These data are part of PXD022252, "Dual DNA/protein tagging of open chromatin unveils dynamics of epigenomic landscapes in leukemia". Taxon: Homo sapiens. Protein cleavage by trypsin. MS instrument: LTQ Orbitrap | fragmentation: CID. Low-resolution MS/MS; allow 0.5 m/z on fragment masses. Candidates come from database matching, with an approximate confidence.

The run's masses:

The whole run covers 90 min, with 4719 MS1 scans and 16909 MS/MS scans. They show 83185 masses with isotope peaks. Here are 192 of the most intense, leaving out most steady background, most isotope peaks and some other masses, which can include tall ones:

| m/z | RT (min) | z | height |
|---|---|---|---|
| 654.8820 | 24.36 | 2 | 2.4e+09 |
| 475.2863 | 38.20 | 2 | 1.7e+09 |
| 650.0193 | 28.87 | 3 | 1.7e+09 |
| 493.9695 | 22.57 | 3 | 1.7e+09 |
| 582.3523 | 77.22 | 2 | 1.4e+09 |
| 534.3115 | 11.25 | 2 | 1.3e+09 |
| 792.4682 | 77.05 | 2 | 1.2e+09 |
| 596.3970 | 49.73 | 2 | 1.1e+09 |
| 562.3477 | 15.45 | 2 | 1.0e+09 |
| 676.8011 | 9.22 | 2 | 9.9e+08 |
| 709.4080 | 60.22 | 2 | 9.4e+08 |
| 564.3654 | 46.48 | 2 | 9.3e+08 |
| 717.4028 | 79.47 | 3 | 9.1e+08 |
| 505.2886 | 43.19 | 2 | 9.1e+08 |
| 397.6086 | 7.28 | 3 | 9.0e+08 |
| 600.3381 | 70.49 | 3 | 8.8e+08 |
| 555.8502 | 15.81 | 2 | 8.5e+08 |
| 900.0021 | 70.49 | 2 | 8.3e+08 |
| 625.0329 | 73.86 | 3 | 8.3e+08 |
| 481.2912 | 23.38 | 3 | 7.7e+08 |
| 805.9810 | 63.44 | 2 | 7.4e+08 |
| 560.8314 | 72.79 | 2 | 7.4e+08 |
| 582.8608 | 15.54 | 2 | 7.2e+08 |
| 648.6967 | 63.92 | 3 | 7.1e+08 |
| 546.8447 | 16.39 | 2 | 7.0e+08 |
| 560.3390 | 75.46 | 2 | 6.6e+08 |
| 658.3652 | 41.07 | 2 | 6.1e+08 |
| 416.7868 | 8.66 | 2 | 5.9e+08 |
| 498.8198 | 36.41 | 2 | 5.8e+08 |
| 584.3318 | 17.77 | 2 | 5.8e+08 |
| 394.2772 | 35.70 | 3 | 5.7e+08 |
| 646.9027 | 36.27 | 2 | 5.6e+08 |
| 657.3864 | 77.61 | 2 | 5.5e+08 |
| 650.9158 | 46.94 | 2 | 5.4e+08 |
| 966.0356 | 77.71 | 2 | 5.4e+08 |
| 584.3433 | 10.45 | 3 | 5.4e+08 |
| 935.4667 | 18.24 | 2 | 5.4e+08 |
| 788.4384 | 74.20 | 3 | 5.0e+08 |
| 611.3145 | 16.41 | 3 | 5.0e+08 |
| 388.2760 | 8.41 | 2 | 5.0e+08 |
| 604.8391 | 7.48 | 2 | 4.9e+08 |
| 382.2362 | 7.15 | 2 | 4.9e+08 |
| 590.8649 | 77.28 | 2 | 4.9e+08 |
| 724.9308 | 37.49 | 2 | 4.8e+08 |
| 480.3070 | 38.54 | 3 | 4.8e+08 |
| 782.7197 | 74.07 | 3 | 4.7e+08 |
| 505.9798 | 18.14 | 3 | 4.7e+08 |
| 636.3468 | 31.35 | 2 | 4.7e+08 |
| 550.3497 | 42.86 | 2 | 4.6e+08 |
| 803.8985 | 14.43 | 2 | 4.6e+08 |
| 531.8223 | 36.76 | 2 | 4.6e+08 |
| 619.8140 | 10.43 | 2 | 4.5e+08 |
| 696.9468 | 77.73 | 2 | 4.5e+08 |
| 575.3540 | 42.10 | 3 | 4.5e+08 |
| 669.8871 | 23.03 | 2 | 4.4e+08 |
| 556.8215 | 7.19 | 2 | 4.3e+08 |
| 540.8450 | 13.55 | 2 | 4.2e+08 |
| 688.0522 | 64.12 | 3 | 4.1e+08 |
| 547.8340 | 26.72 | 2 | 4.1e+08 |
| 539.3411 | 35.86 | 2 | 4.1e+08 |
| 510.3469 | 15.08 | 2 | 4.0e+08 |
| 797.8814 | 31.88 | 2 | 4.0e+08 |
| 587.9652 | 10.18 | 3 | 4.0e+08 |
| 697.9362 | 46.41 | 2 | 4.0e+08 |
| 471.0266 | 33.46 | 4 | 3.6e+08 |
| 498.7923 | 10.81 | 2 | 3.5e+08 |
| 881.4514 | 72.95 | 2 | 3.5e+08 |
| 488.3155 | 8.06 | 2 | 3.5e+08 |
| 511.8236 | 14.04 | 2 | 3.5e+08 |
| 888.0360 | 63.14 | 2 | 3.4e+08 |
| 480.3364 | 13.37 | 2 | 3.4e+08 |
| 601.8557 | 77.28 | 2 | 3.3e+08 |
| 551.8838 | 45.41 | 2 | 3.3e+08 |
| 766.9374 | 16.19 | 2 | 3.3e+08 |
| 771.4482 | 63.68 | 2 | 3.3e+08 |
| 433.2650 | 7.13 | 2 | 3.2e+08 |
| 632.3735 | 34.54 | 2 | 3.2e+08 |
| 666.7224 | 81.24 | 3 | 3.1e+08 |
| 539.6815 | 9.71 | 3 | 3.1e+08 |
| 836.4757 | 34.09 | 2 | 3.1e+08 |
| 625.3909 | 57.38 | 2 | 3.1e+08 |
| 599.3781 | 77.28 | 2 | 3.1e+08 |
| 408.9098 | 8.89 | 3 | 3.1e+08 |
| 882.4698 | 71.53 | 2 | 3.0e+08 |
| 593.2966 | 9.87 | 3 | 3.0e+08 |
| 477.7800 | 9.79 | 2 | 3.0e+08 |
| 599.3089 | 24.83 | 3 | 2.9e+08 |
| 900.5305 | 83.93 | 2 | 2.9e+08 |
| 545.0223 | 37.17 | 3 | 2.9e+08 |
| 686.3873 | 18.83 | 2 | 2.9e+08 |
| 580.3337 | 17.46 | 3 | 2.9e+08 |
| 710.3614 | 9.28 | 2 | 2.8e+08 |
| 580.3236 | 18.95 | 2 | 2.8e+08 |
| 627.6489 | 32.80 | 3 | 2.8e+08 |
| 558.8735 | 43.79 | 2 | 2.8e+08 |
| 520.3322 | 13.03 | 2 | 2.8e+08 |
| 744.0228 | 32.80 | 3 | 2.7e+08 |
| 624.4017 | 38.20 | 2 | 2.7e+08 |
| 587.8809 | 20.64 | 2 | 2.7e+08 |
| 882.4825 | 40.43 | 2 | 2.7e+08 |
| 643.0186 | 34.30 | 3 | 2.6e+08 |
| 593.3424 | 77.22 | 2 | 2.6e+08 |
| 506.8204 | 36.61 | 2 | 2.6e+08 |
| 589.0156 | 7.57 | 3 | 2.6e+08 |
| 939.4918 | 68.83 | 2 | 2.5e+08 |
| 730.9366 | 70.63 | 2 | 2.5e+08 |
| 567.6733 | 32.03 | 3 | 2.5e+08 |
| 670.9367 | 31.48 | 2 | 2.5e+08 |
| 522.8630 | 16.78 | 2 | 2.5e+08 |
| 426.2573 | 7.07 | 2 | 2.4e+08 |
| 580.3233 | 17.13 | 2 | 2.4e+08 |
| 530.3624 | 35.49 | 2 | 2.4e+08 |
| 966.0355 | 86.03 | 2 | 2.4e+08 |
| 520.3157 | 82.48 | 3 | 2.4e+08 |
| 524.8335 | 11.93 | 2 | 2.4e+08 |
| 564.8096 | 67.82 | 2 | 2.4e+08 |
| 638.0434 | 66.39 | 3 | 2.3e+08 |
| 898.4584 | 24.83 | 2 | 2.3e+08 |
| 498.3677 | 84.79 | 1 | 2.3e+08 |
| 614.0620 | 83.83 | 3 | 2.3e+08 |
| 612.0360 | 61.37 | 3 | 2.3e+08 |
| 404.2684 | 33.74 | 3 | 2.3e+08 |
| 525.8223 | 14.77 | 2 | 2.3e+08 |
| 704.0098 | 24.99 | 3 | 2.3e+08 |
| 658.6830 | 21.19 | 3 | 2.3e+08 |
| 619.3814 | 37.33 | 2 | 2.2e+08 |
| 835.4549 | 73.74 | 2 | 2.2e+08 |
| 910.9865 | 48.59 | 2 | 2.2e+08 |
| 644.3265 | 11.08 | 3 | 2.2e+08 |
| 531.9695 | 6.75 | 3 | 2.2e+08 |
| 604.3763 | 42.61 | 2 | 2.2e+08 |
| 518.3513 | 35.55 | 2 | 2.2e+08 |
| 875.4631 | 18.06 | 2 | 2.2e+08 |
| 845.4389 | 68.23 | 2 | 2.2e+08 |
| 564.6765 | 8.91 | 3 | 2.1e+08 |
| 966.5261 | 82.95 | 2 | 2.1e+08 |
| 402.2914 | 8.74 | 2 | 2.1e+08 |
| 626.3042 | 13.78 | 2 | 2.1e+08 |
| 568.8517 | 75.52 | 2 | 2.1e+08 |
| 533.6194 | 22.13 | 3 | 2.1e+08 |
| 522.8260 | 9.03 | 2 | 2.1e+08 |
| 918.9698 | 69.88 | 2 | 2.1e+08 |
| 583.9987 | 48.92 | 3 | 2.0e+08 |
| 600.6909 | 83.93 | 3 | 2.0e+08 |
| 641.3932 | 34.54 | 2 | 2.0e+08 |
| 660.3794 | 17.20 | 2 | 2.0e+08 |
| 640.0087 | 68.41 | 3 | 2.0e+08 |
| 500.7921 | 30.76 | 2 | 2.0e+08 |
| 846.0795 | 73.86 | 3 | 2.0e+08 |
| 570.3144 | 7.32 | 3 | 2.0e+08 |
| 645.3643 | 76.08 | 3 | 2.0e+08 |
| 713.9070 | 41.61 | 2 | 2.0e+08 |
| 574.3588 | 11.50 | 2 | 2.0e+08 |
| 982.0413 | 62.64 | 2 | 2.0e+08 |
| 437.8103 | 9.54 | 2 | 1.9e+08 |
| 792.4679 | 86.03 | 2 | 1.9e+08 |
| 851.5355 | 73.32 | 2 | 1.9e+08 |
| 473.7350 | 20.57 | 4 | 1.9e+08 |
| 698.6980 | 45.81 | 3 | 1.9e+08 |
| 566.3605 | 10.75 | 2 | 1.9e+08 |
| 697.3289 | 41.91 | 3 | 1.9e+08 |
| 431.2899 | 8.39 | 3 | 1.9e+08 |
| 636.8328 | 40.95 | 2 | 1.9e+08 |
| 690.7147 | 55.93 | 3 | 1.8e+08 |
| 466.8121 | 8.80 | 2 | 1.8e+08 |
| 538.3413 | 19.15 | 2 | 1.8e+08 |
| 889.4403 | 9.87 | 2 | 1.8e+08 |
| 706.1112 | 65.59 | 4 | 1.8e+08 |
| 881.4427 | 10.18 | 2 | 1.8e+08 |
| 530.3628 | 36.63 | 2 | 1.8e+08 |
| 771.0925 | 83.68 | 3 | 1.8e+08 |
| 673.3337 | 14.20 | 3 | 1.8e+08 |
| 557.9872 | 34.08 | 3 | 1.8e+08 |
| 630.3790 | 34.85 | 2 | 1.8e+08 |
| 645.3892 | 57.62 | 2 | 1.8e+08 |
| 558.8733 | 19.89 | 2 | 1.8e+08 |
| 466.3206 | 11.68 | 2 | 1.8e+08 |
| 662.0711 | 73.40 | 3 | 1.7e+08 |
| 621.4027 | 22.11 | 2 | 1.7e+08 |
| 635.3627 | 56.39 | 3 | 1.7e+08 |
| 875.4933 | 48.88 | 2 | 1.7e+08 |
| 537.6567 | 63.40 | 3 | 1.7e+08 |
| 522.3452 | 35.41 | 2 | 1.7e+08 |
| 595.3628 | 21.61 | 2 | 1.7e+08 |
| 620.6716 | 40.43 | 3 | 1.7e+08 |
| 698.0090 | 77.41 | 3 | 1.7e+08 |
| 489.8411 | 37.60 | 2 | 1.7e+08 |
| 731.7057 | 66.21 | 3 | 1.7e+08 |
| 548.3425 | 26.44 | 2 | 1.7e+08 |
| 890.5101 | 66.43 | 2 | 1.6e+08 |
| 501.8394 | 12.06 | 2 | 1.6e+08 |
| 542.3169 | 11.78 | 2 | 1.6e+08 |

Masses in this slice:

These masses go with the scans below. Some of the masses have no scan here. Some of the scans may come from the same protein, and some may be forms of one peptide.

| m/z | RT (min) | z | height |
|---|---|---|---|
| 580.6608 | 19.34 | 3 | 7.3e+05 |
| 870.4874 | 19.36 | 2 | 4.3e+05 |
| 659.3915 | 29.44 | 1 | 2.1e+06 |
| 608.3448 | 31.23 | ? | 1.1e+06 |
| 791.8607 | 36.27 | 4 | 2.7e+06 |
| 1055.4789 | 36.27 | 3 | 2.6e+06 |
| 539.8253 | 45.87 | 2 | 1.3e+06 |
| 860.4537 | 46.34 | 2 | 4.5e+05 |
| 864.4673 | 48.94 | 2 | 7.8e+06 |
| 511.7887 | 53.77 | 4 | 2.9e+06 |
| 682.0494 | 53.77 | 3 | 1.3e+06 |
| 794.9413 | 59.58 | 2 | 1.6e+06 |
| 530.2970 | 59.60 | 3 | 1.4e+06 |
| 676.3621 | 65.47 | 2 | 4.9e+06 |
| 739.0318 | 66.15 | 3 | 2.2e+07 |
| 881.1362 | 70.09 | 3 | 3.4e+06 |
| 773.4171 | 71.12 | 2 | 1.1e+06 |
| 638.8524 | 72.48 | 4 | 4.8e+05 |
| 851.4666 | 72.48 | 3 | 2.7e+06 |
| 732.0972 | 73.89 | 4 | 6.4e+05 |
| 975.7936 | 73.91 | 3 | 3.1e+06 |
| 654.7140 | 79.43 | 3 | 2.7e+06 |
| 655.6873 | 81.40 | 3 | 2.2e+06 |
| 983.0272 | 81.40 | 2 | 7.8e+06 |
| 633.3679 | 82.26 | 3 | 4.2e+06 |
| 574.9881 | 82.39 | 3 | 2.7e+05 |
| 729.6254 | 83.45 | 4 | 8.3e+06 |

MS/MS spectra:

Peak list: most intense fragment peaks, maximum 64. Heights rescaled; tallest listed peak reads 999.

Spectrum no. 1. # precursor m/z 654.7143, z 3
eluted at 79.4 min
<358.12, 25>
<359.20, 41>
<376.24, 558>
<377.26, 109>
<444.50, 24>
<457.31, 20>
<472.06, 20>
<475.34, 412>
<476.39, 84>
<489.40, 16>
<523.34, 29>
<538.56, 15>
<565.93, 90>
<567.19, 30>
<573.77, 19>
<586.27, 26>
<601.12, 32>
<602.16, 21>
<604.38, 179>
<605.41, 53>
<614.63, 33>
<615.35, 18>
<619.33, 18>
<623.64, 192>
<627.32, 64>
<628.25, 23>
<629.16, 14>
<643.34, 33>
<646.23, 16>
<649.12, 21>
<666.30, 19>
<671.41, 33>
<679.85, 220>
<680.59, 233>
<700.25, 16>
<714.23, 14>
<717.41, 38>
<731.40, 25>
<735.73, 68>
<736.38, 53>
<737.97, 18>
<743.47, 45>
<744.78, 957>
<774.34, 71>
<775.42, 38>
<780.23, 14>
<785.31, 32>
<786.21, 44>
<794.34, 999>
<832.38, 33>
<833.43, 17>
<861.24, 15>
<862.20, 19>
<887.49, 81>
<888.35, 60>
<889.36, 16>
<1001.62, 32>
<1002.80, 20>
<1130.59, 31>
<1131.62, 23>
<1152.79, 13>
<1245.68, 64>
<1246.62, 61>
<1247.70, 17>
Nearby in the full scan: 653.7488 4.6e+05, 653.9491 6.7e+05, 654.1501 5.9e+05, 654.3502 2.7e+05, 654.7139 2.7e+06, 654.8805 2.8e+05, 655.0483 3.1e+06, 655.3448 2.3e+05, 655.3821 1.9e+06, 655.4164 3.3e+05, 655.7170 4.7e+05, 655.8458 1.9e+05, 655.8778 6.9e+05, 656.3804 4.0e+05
Assigned peaks:
376.24: y1
377.26: y1 isotope
457.31: y2-18
475.34: y2
476.39: y2 isotope
565.93: b8^2
604.38: y3
605.41: y3 isotope
623.64: b9^2
627.32: b4
628.25: b4 isotope
679.85: b10^2
717.41: y4
744.78: b11^2
774.34: b5
775.42: b5 isotope
794.34: b12^2
832.38: y5
833.43: y5 isotope
887.49: b6
1001.62: b7
1002.80: b7 isotope
1130.59: b8
1131.62: b8 isotope
1245.68: b9
1246.62: b9 isotope
Matches:
1. [TMT6plex]-LGNLFLNEDLEVK[TMT6plex] (high, 99%)
Protein: Serine/threonine-protein kinase PLK1 (PLK1, P53350)

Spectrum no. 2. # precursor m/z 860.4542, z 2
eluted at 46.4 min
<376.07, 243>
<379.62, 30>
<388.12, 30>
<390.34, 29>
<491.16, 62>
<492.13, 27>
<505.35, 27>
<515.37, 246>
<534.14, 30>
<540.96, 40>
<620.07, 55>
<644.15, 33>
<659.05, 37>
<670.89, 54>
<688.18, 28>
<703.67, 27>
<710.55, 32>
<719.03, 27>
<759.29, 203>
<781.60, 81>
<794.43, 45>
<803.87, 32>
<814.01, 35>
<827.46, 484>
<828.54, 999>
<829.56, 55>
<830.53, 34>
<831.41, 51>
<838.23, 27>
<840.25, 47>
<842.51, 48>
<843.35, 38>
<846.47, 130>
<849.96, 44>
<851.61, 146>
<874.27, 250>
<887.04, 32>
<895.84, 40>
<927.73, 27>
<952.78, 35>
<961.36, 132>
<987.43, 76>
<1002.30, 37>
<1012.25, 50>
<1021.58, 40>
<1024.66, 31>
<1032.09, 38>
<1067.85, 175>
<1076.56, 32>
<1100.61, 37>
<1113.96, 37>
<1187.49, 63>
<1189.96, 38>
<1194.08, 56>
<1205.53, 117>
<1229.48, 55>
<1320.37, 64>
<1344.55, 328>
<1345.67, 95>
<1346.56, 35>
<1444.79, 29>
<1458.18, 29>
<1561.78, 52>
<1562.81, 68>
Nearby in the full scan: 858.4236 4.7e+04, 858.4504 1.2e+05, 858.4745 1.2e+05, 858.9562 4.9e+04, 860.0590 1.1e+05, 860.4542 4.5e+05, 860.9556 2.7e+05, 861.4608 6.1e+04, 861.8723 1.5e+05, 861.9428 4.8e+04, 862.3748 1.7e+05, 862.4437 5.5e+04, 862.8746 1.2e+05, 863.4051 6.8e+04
Assigned peaks:
376.07: y1
491.16: y2
492.13: y2 isotope
515.37: b3
620.07: y3
644.15: b4
759.29: b5
846.47: y5
851.61: precursor-18^2
874.27: b6
961.36: y6
987.43: b7
1076.56: y7
1100.61: b8
1187.49: y8-18
1205.53: y8
1229.48: b9
1320.37: y9
1344.55: b10
1345.67: b10 isotope
Matches:
1. [TMT6plex]-GIDEDDLLEDK[TMT6plex] (high, 99%)
Protein: Transcription initiation protein SPT3 homolog (SUPT3H, O75486)

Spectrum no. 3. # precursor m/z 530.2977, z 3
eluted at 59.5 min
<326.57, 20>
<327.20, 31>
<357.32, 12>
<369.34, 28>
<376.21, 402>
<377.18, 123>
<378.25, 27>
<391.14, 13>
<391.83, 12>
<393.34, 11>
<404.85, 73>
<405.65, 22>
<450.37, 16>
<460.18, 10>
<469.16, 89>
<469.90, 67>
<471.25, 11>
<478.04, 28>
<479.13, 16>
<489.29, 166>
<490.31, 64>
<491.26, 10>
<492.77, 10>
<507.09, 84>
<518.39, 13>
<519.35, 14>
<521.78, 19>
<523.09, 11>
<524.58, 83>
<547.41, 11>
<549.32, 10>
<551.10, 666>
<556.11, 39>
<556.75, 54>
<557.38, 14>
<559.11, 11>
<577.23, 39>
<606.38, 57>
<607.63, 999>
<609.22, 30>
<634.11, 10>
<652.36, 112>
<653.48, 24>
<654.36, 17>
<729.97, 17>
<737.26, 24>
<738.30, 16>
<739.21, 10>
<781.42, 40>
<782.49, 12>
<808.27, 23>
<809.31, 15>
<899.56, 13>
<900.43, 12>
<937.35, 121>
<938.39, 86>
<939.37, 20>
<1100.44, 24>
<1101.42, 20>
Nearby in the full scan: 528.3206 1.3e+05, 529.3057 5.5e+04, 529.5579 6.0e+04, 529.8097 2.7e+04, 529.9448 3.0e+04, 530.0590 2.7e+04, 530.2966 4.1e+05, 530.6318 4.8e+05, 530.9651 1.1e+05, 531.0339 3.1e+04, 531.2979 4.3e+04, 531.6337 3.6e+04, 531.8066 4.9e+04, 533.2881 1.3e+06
Assigned peaks:
326.57: y3^2
369.34: b4^2
376.21: y1
377.18: y1 isotope
404.85: b5^2
469.16: b6^2
489.29: y2
490.31: y2 isotope
524.58: precursor-18^3
551.10: b7^2
556.75: y7^2
606.38: b3
607.63: b8^2
652.36: y3
653.48: y3 isotope
737.26: b4
781.42: y4
782.49: y4 isotope
808.27: b5
937.35: b6
938.39: b6 isotope
1100.44: b7
1101.42: b7 isotope
Matches:
1. [TMT6plex]-TFQMAEYLK[TMT6plex] (high, 99%)
Protein: Replication factor C subunit 2 (RFC2, P35250)

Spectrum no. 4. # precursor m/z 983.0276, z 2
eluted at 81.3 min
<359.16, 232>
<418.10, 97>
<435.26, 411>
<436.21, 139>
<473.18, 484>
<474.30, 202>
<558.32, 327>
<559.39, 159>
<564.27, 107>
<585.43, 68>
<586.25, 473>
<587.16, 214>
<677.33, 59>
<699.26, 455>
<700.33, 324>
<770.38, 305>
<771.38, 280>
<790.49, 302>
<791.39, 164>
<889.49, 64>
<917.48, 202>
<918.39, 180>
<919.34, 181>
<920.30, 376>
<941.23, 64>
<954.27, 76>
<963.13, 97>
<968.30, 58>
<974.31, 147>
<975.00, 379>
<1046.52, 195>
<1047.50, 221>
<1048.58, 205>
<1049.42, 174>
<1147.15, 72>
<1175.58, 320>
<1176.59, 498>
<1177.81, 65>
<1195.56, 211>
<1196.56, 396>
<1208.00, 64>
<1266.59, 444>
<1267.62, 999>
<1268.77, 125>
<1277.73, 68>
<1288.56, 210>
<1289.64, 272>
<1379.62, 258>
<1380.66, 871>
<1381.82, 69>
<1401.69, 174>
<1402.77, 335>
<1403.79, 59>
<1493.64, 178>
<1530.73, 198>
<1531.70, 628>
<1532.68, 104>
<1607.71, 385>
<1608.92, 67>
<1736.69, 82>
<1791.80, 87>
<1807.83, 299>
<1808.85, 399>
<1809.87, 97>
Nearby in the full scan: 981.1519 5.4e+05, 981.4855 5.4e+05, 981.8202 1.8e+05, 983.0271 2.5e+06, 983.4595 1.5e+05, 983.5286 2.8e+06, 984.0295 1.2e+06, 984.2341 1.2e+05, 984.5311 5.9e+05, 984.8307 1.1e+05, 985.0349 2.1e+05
Assigned peaks:
359.16: b1
418.10: y3-17
435.26: y3
436.21: y3 isotope
473.18: b2
474.30: b2 isotope
558.32: a3
564.27: y4
586.25: b3
587.16: b3 isotope
677.33: y5
699.26: b4
770.38: b5
790.49: y6
791.39: y6 isotope
889.49: a6
917.48: b6
919.34: y7
974.31: precursor-18^2
975.00: precursor-17^2
1046.52: b7
1175.58: b8
1195.56: y9
1266.59: y10
1288.56: b9
1379.62: y11
1401.69: b10
1530.73: b11
Matches:
1. [TMT6plex]-ENIIAFEEIIEPYR (high, 99%)
Protein: Solute carrier family 12 member 2 (SLC12A2, P55011)

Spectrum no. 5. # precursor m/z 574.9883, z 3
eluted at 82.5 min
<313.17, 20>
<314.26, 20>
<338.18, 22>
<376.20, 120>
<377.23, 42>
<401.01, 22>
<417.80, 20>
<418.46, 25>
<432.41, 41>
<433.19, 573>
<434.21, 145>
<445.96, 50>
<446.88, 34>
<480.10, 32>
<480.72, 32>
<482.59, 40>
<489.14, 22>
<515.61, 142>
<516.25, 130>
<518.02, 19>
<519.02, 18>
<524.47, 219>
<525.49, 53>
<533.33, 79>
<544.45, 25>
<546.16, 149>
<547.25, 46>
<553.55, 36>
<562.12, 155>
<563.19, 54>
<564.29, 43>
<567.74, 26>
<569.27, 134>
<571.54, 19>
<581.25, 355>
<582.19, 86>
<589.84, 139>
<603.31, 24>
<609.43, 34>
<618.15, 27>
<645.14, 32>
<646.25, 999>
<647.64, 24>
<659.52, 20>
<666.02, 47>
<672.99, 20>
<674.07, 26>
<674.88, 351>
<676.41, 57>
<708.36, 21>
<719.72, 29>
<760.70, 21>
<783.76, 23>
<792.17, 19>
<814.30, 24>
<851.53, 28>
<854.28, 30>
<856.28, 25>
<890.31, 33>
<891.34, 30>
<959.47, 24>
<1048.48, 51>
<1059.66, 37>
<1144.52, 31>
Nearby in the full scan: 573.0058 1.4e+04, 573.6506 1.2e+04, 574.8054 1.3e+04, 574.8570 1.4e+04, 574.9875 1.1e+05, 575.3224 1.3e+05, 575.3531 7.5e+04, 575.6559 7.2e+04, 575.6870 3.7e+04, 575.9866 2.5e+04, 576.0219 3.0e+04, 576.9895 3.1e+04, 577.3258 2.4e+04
Assigned peaks:
376.20: y1
377.23: y1 isotope
433.19: y2
434.21: y2 isotope
515.61: b8-18^2
524.47: b8^2
562.12: y3
563.19: y3 isotope
569.27: precursor-18^3
581.25: b9^2
646.25: b10^2
890.31: b6
1048.48: b8
Matches:
1. [TMT6plex]-MMGEIVSALEGK[TMT6plex] (medium, 80%)
Protein: Cyclin-F (CCNF, P41002), if the peptide is right

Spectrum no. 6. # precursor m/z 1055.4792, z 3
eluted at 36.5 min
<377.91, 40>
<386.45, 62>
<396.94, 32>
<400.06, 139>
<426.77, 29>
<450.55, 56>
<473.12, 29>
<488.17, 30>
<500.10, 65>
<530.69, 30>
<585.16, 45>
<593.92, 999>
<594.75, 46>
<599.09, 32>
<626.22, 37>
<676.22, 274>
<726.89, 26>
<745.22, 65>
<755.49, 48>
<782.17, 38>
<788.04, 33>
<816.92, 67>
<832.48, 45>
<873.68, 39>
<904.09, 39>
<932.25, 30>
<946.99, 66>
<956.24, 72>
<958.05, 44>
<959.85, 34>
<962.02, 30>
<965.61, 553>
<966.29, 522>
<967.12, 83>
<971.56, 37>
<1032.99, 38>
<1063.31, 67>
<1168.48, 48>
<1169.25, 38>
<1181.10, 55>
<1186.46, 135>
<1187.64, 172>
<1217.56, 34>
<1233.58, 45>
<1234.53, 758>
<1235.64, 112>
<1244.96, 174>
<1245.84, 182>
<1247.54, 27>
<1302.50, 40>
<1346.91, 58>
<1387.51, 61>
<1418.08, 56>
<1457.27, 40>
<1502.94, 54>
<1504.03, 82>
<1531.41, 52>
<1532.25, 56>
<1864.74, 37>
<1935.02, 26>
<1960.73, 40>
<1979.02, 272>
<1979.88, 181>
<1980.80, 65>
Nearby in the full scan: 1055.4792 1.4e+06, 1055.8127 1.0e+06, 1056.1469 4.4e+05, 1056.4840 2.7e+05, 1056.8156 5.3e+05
Assigned peaks:
400.06: y3
593.92: y10^2
626.22: y5-17
676.22: b4
932.25: b16^2
965.61: y17^2
1168.48: y10-18
1186.46: y10
1187.64: y21^2 or b21-18^2
1234.53: b10
1235.64: b10 isotope
1244.96: y23^2
1302.50: y24^2
1960.73: b17-18
Matches:
1. [TMT6plex]-TVMDGGLESDGPNMTEN[Deamidated]GLEDESRPQR (fairly high, 90%)
Protein: RNA-binding protein FXR2 (FXR2, P51116)

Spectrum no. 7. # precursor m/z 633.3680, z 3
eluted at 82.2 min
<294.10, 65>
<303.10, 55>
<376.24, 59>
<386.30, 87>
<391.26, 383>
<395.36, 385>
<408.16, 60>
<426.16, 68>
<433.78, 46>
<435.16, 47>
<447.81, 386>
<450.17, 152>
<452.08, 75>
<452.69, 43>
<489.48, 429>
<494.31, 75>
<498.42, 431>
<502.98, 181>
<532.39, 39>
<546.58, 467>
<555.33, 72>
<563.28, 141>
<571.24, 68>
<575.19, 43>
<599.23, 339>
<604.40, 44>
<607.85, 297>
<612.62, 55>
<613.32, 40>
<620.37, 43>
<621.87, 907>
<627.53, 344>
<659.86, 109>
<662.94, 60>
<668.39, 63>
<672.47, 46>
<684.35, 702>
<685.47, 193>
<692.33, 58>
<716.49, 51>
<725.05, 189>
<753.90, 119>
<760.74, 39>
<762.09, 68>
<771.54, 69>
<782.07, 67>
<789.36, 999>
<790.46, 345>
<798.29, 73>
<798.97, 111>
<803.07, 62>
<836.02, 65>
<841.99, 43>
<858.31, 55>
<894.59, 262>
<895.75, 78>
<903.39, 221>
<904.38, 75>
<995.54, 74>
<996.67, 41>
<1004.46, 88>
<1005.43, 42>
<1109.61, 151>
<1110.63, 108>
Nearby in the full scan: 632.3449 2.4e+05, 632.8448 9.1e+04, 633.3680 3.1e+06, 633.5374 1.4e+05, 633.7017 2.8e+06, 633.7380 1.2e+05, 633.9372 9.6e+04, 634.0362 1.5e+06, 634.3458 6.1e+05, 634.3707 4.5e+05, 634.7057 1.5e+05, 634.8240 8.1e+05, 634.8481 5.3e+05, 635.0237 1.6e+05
Assigned peaks:
303.10: y2
391.26: b5^2
395.36: y6^2
447.81: b6^2
450.17: y3
452.08: y7^2
489.48: b7-18^2
498.42: b7^2
502.98: y8^2
555.33: b8^2
563.28: y4
571.24: b3
607.85: y10^2
627.53: precursor-18^3
659.86: b10-18^2 or b10-17^2
668.39: b10^2
684.35: b4
685.47: b4 isotope
692.33: y5
725.05: b11^2
789.36: y6
790.46: y6 isotope
894.59: b6
895.75: b6 isotope
903.39: y7
904.38: y7 isotope
995.54: b7
996.67: b7 isotope
1004.46: y8
1005.43: y8 isotope
1109.61: b8
1110.63: b8 isotope
Matches:
1. [TMT6plex]-VIELPLTNPELFQR (high, 99%)
Protein: 26S proteasome regulatory subunit 10B (PSMC6, P62333)

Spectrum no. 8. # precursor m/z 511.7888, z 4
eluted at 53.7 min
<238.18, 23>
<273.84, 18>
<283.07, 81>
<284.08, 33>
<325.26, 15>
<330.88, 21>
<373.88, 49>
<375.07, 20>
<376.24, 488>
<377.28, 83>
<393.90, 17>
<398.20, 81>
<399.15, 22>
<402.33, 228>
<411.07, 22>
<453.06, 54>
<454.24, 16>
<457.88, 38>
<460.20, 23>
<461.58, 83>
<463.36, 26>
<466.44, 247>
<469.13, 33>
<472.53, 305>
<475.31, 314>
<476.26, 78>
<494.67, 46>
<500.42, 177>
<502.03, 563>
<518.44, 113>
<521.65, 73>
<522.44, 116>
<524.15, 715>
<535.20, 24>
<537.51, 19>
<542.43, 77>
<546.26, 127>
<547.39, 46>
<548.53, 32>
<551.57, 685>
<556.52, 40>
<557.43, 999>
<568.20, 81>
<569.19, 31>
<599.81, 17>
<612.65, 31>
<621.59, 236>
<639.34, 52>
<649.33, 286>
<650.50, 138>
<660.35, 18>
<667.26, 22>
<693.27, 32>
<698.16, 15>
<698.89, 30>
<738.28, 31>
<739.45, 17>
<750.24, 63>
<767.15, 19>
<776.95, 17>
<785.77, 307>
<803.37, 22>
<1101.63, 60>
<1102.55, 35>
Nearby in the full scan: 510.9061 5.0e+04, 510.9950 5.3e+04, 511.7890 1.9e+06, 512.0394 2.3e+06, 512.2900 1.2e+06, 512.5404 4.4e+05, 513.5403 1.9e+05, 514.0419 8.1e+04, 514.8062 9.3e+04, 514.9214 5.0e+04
Assigned peaks:
238.18: y2^2
330.88: y4^2
376.24: y1
377.28: y1 isotope
402.33: b6^2
466.44: b7^2
472.53: y6^2
475.31: y2
476.26: y2 isotope
502.03: b8^2
535.20: b3
542.43: b9-18^2
546.26: y3
547.39: y3 isotope
551.57: b9^2
557.43: y8^2
621.59: y9^2
649.33: b4
650.50: b4 isotope
785.77: b13^2
803.37: b6
1101.63: b9
1102.55: b9 isotope
Matches:
1. [TMT6plex]-AAYNPGQAVPWNAVK[TMT6plex] (high, 99%)
Protein: Cell cycle and apoptosis regulator protein 2 (CCAR2, Q8N163)

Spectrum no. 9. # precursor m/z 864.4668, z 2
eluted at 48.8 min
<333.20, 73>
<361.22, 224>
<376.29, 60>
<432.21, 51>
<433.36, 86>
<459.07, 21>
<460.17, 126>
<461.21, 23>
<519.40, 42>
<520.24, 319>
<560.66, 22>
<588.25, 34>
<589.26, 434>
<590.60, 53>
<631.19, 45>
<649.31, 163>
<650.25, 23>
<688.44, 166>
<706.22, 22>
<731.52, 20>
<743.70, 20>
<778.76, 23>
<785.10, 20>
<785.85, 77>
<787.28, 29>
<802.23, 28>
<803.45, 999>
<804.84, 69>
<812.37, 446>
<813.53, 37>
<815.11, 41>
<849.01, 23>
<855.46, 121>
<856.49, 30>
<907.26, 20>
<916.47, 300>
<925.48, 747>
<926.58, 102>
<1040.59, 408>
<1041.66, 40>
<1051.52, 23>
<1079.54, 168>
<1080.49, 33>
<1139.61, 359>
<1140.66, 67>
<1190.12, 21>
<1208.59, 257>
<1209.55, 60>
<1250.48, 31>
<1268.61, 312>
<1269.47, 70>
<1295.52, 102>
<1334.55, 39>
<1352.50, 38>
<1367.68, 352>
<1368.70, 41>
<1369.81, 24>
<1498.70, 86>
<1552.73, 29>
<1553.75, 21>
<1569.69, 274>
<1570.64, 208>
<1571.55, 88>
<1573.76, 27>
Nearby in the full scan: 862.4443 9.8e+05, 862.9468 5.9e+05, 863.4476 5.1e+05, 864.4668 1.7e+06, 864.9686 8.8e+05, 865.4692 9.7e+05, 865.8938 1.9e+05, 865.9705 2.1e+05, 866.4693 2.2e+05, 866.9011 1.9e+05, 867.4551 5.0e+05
Assigned peaks:
333.20: a1
361.22: b1
376.29: y1
432.21: a2
433.36: y2
460.17: b2
461.21: b2 isotope
520.24: y3
589.26: b3
649.31: y4
650.25: y4 isotope
688.44: b4
803.45: b5
812.37: y5
813.53: y5 isotope
855.46: precursor-18^2
916.47: b6
925.48: y6
926.58: y6 isotope
1040.59: y7
1041.66: y7 isotope
1051.52: a7
1079.54: b7
1080.49: b7 isotope
1139.61: y8
1140.66: y8 isotope
1208.59: b8
1209.55: b8 isotope
1268.61: y9
1269.47: y9 isotope
1295.52: b9
1334.55: b10-18
1352.50: b10
1367.68: y10
1368.70: y10 isotope
Matches:
1. [TMT6plex]-MVEVDIYESGK[TMT6plex] (high, 99%)
Protein: Threonylcarbamoyladenosine tRNA methylthiotransferase (CDKAL1, Q5VV42)

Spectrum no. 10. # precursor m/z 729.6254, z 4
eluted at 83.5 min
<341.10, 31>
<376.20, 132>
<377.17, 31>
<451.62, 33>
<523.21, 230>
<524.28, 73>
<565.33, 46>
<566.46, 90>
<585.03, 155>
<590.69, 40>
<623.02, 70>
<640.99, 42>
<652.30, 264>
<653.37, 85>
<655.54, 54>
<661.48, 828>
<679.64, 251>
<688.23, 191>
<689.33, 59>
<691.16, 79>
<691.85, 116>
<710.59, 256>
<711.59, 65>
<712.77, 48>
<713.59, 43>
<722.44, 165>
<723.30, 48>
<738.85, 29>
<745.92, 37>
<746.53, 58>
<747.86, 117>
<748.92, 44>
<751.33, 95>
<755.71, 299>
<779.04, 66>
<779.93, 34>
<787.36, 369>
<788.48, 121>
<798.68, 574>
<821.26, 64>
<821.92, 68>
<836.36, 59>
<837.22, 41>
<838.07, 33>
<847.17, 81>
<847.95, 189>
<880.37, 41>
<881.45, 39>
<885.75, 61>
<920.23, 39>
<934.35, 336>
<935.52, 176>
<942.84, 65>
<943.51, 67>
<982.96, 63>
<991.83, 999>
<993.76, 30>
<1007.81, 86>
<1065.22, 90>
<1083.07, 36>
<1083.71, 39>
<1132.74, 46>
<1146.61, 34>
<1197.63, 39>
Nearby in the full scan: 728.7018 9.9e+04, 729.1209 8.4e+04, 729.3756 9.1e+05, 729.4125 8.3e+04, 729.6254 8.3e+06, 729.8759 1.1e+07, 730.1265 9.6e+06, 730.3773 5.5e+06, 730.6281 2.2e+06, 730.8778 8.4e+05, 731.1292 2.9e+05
Assigned peaks:
376.20: y1
377.17: y1 isotope
451.62: y5^2
523.21: y2
524.28: y2 isotope
566.46: y8^2
652.30: y3
653.37: y3 isotope
661.48: y15^3
688.23: b4
689.33: b4 isotope
691.85: y10^2
710.59: y16^3
747.86: y11^2
751.33: y4
787.36: b5
788.48: b5 isotope
821.26: y12^2
836.36: b12^2
934.35: b6
935.52: b6 isotope
942.84: y14^2
991.83: y15^2
1007.81: b16^2
1065.22: y16^2
1083.07: b17^2
1146.61: b8
Matches:
1. [TMT6plex]-EISEVFPDQFIHLGGDEVEFK[TMT6plex] and a sodium ion in place of a proton (+21.982 Da), position not fixed by the fragments (fairly high, 90%)
Protein: Beta-hexosaminidase subunit beta (HEXB, P07686)

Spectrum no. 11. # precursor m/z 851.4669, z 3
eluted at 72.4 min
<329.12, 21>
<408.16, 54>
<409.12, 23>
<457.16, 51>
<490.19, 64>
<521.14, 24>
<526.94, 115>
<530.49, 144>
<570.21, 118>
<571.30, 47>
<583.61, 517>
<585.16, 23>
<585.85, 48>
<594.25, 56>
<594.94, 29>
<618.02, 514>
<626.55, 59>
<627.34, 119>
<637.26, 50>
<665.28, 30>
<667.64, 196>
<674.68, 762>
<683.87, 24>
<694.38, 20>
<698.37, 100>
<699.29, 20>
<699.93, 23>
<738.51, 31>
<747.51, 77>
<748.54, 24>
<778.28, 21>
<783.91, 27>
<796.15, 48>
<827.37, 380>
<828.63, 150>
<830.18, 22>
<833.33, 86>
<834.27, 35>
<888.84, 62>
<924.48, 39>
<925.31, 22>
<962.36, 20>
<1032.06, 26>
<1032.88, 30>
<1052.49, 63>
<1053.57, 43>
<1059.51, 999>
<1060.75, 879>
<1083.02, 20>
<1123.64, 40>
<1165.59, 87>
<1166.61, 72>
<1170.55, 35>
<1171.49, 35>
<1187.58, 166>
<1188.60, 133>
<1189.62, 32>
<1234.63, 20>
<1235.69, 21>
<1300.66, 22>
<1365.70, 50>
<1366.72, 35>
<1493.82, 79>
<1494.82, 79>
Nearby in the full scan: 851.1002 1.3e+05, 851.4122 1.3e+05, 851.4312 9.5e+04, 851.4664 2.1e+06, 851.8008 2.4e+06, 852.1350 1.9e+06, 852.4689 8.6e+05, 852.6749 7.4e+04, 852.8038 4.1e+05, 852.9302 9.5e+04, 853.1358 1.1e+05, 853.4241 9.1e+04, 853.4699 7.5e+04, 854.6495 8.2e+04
Assigned peaks:
457.16: b2
490.19: y4
526.94: b7^2
530.49: y9^2
570.21: b3
571.30: b3 isotope
583.61: b8^2
594.25: y10^2
637.26: y5
674.68: b10-18^2
698.37: b4
699.29: b4 isotope
747.51: b11^2
827.37: b5
833.33: y7
834.27: y7 isotope
924.48: b6
925.31: b6 isotope
962.36: y8
1032.06: b16^2
1052.49: b7
1053.57: b7 isotope
1059.51: y9
1165.59: b8
1166.61: b8 isotope
1170.55: y10-17
1187.58: y10
1188.60: y10 isotope
1234.63: b9-18
1235.69: b9-17
1300.66: y11
1365.70: b10
1366.72: b10 isotope
1493.82: b11
1494.82: b11 isotope
Matches:
1. [TMT6plex]-QVIQEPQLSLQPEPVFTVDR (high, 99%)
Protein: Membrane progestin receptor alpha (PAQR7, Q86WK9)

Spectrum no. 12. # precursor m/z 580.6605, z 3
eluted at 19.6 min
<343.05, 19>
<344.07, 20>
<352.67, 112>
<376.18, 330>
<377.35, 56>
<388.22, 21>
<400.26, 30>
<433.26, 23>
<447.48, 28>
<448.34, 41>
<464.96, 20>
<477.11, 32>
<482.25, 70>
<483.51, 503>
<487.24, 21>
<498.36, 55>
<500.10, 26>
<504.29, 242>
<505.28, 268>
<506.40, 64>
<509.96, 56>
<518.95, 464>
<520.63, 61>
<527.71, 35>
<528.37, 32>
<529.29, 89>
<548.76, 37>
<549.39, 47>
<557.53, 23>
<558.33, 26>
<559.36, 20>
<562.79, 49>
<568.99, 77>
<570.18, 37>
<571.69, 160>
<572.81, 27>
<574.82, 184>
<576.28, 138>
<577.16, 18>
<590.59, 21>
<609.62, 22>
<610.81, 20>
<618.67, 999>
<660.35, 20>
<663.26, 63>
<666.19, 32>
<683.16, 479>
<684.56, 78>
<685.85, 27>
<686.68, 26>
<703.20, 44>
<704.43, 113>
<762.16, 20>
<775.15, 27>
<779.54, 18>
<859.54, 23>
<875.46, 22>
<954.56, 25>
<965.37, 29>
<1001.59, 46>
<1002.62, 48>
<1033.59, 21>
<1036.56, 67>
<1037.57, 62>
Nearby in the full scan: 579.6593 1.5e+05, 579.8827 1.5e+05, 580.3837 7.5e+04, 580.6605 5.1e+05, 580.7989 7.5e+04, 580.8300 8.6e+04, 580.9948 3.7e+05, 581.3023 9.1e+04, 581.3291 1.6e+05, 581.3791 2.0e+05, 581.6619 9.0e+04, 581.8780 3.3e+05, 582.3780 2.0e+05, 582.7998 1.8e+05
Assigned peaks:
344.07: b1
352.67: y4^2
376.18: y1
377.35: y1 isotope
483.51: b7^2
487.24: y2-18
505.28: y2
506.40: y2 isotope
518.95: b8^2
529.29: y8^2
558.33: y3-18
574.82: precursor-18^3
576.28: y3
577.16: y3 isotope
618.67: b10^2
683.16: b11^2
704.43: y4
1036.56: b8
Matches:
1. [TMT6plex]-NPELPNAAQAQ[Deamidated]K[TMT6plex] (fairly high, 95%)
Protein: SWI/SNF-related matrix-associated actin-dependent regulator of chromatin subfamily A member 5 (SMARCA5, O60264)

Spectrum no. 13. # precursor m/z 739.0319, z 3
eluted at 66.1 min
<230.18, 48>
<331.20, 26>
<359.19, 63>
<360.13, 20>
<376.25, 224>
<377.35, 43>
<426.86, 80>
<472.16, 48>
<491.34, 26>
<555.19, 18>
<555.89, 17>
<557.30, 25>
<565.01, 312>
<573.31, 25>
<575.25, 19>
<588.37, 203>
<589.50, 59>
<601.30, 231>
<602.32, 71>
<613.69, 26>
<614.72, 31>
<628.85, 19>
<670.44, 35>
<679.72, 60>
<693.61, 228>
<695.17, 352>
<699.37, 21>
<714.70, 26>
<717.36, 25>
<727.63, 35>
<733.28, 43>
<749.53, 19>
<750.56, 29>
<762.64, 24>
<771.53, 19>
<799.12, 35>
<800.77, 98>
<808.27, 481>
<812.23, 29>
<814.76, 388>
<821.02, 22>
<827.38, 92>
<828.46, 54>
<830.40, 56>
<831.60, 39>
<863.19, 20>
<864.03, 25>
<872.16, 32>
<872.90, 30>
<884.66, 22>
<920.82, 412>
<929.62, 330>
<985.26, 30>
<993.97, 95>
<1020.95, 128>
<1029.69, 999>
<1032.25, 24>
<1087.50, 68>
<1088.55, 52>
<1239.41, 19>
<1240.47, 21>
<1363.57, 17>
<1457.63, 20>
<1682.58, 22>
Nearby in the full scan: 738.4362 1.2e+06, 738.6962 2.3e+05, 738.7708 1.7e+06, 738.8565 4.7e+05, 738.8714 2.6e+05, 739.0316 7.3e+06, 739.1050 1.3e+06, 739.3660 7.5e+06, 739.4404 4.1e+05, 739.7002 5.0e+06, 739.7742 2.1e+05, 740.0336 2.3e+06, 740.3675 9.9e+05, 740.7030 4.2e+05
Assigned peaks: nothing assigned
Matches: no reliable match

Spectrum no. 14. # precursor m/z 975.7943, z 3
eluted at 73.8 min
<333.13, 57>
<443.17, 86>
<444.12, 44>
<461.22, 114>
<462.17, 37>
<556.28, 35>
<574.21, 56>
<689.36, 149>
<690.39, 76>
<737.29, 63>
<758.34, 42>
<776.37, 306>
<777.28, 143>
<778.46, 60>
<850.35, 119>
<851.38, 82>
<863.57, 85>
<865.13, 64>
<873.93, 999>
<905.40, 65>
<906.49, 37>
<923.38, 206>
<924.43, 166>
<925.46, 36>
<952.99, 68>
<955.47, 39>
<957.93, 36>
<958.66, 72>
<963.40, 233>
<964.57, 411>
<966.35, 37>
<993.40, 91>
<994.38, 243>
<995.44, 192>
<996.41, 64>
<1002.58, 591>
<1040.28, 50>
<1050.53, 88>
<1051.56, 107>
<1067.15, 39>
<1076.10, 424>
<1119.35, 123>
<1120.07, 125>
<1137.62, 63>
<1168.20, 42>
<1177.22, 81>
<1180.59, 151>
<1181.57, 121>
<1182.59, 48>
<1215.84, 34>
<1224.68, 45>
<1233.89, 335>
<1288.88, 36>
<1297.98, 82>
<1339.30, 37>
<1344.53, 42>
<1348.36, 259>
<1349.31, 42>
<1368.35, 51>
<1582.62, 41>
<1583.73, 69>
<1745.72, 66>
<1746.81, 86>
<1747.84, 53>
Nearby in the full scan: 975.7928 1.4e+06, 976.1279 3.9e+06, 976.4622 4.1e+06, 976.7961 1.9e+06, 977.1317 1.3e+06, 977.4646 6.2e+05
Assigned peaks:
333.13: y3
443.17: y4-18
461.22: y4
689.36: y6
690.39: y6 isotope
737.29: b5
758.34: y7-18
776.37: y7
777.28: y7 isotope
850.35: b6
905.40: y8-18
923.38: y8
963.40: b7
966.35: b15^2
993.40: b16-18^2 or b16-17^2
994.38: y9
995.44: y9 isotope
1050.53: b8
1119.35: b18^2
1137.62: b9
1180.59: y10
1181.57: y10 isotope
1224.68: b10
1233.89: y21^2
1582.62: b13
1745.72: b14
1746.81: b14 isotope
Matches:
1. [TMT6plex]-ATGDYLLSSSDDQYWAFSDIQTGR (high, 99%)
Protein: Pre-mRNA-processing factor 19 (PRPF19, Q9UMS4)

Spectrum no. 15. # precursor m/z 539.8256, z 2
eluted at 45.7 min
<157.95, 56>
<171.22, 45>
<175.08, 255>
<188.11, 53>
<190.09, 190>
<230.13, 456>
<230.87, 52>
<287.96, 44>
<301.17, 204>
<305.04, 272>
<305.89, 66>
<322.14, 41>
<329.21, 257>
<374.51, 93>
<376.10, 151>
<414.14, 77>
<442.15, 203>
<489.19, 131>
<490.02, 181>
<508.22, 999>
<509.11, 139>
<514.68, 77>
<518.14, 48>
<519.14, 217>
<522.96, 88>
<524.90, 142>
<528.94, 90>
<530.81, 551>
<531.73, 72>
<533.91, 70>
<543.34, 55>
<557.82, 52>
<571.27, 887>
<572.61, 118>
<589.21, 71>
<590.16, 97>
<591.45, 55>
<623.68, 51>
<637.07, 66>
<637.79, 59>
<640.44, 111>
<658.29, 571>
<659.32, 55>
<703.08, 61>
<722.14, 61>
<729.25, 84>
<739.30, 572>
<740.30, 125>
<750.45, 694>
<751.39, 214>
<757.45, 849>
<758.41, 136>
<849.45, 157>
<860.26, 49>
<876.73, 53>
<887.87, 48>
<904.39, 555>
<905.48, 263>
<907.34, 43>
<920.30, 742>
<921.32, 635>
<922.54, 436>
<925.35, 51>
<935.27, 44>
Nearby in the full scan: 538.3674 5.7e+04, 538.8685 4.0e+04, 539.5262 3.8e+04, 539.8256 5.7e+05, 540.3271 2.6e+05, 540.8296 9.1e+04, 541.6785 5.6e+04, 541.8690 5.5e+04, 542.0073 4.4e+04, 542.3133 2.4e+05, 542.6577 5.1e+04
Assigned peaks:
157.95: y1-17
175.08: y1
301.17: a1
305.04: y2-17
322.14: y2
329.21: b1
376.10: y6^2
442.15: b2
508.22: y4
509.11: y4 isotope
530.81: precursor-18^2
543.34: a3
571.27: b3
658.29: b4
659.32: b4 isotope
739.30: b5-18
740.30: b5-18 isotope
750.45: y6
751.39: y6 isotope
757.45: b5
758.41: b5 isotope
904.39: b6
905.48: b6 isotope
Matches:
1. [TMT6plex]-VLESVFR (fairly high, 95%)
Protein: Polycomb group RING finger protein 6 (PCGF6, Q9BYE7)

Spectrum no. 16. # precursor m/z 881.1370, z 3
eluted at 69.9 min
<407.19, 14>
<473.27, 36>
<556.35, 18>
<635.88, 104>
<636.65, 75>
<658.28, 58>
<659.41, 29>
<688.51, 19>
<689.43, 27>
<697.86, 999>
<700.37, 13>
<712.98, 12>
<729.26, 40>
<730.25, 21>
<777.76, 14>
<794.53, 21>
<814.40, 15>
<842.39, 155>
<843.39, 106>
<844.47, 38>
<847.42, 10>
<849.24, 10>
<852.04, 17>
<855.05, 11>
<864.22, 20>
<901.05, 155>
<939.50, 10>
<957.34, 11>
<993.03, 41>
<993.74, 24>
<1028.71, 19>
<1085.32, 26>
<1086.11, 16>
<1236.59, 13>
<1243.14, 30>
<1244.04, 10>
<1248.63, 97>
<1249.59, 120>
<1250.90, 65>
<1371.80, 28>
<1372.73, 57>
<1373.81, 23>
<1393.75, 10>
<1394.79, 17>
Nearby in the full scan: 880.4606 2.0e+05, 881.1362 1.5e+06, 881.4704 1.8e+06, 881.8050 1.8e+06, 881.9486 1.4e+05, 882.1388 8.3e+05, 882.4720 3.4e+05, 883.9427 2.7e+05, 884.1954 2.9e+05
Assigned peaks:
473.27: y2
658.28: b4
659.41: b4 isotope
697.86: y10^2
729.26: b5
730.25: b5 isotope
794.53: y12-18^2
842.39: b6
843.39: b6 isotope
939.50: b7
993.03: y16^2
1248.63: b10
1393.75: y10
Matches:
1. [TMT6plex]-QGQDAIPPPDPGEQIFNLPK[TMT6plex], carrying a sodium ion in place of a proton (+21.982 Da) at an undetermined site (low, 40%)
Protein: Microtubule-associated protein RP/EB family member 2 (MAPRE2, Q15555), if the peptide is right

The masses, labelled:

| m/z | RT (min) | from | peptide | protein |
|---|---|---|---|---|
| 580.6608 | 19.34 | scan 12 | [TMT6plex]-NPELPNAAQAQ[Deamidated]K[TMT6plex] | SMARCA5 |
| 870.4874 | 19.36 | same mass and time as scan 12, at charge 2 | [TMT6plex]-NPELPNAAQAQ[Deamidated]K[TMT6plex] | SMARCA5 |
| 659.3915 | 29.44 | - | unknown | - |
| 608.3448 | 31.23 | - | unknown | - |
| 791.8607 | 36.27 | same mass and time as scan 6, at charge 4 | [TMT6plex]-TVMDGGLESDGPNMTEN[Deamidated]GLEDESRPQR | FXR2 |
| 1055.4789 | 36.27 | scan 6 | [TMT6plex]-TVMDGGLESDGPNMTEN[Deamidated]GLEDESRPQR | FXR2 |
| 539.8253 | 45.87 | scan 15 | [TMT6plex]-VLESVFR | PCGF6 |
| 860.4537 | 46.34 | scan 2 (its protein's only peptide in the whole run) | [TMT6plex]-GIDEDDLLEDK[TMT6plex] | SUPT3H (rests on one peptide) |
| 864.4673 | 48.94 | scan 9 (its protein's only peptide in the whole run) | [TMT6plex]-MVEVDIYESGK[TMT6plex] | CDKAL1 (rests on one peptide) |
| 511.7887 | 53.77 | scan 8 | [TMT6plex]-AAYNPGQAVPWNAVK[TMT6plex] | CCAR2 |
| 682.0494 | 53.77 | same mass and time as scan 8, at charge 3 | [TMT6plex]-AAYNPGQAVPWNAVK[TMT6plex] | CCAR2 |
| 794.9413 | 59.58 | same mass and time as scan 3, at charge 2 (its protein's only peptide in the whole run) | [TMT6plex]-TFQMAEYLK[TMT6plex] | RFC2 (rests on one peptide) |
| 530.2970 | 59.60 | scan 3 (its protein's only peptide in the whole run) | [TMT6plex]-TFQMAEYLK[TMT6plex] | RFC2 (rests on one peptide) |
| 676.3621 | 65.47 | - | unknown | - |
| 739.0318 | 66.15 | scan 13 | unknown | - |
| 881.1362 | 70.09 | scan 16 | [TMT6plex]-QGQDAIPPPDPGEQIFNLPK[TMT6plex] plus a sodium ion in place of a proton (+21.982 Da), site not determined (only a guess) | MAPRE2, if the peptide is right |
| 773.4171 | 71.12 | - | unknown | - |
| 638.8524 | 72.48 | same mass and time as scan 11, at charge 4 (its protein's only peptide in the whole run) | [TMT6plex]-QVIQEPQLSLQPEPVFTVDR | PAQR7 (rests on one peptide) |
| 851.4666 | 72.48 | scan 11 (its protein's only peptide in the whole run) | [TMT6plex]-QVIQEPQLSLQPEPVFTVDR | PAQR7 (rests on one peptide) |
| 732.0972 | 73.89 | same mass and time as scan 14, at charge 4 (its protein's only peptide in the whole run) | [TMT6plex]-ATGDYLLSSSDDQYWAFSDIQTGR | PRPF19 (rests on one peptide) |
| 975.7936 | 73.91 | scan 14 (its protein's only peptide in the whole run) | [TMT6plex]-ATGDYLLSSSDDQYWAFSDIQTGR | PRPF19 (rests on one peptide) |
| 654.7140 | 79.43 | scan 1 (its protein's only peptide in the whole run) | [TMT6plex]-LGNLFLNEDLEVK[TMT6plex] | PLK1 (rests on one peptide) |
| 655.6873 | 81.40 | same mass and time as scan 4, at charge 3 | [TMT6plex]-ENIIAFEEIIEPYR | SLC12A2 |
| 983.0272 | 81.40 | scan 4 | [TMT6plex]-ENIIAFEEIIEPYR | SLC12A2 |
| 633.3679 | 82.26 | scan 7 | [TMT6plex]-VIELPLTNPELFQR | PSMC6 |
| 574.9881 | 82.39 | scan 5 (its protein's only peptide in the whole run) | [TMT6plex]-MMGEIVSALEGK[TMT6plex] (uncertain) | CCNF, if the peptide is right (rests on one peptide) |
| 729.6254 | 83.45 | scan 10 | [TMT6plex]-EISEVFPDQFIHLGGDEVEFK[TMT6plex] + a sodium ion in place of a proton (+21.982 Da) (site open) | HEXB |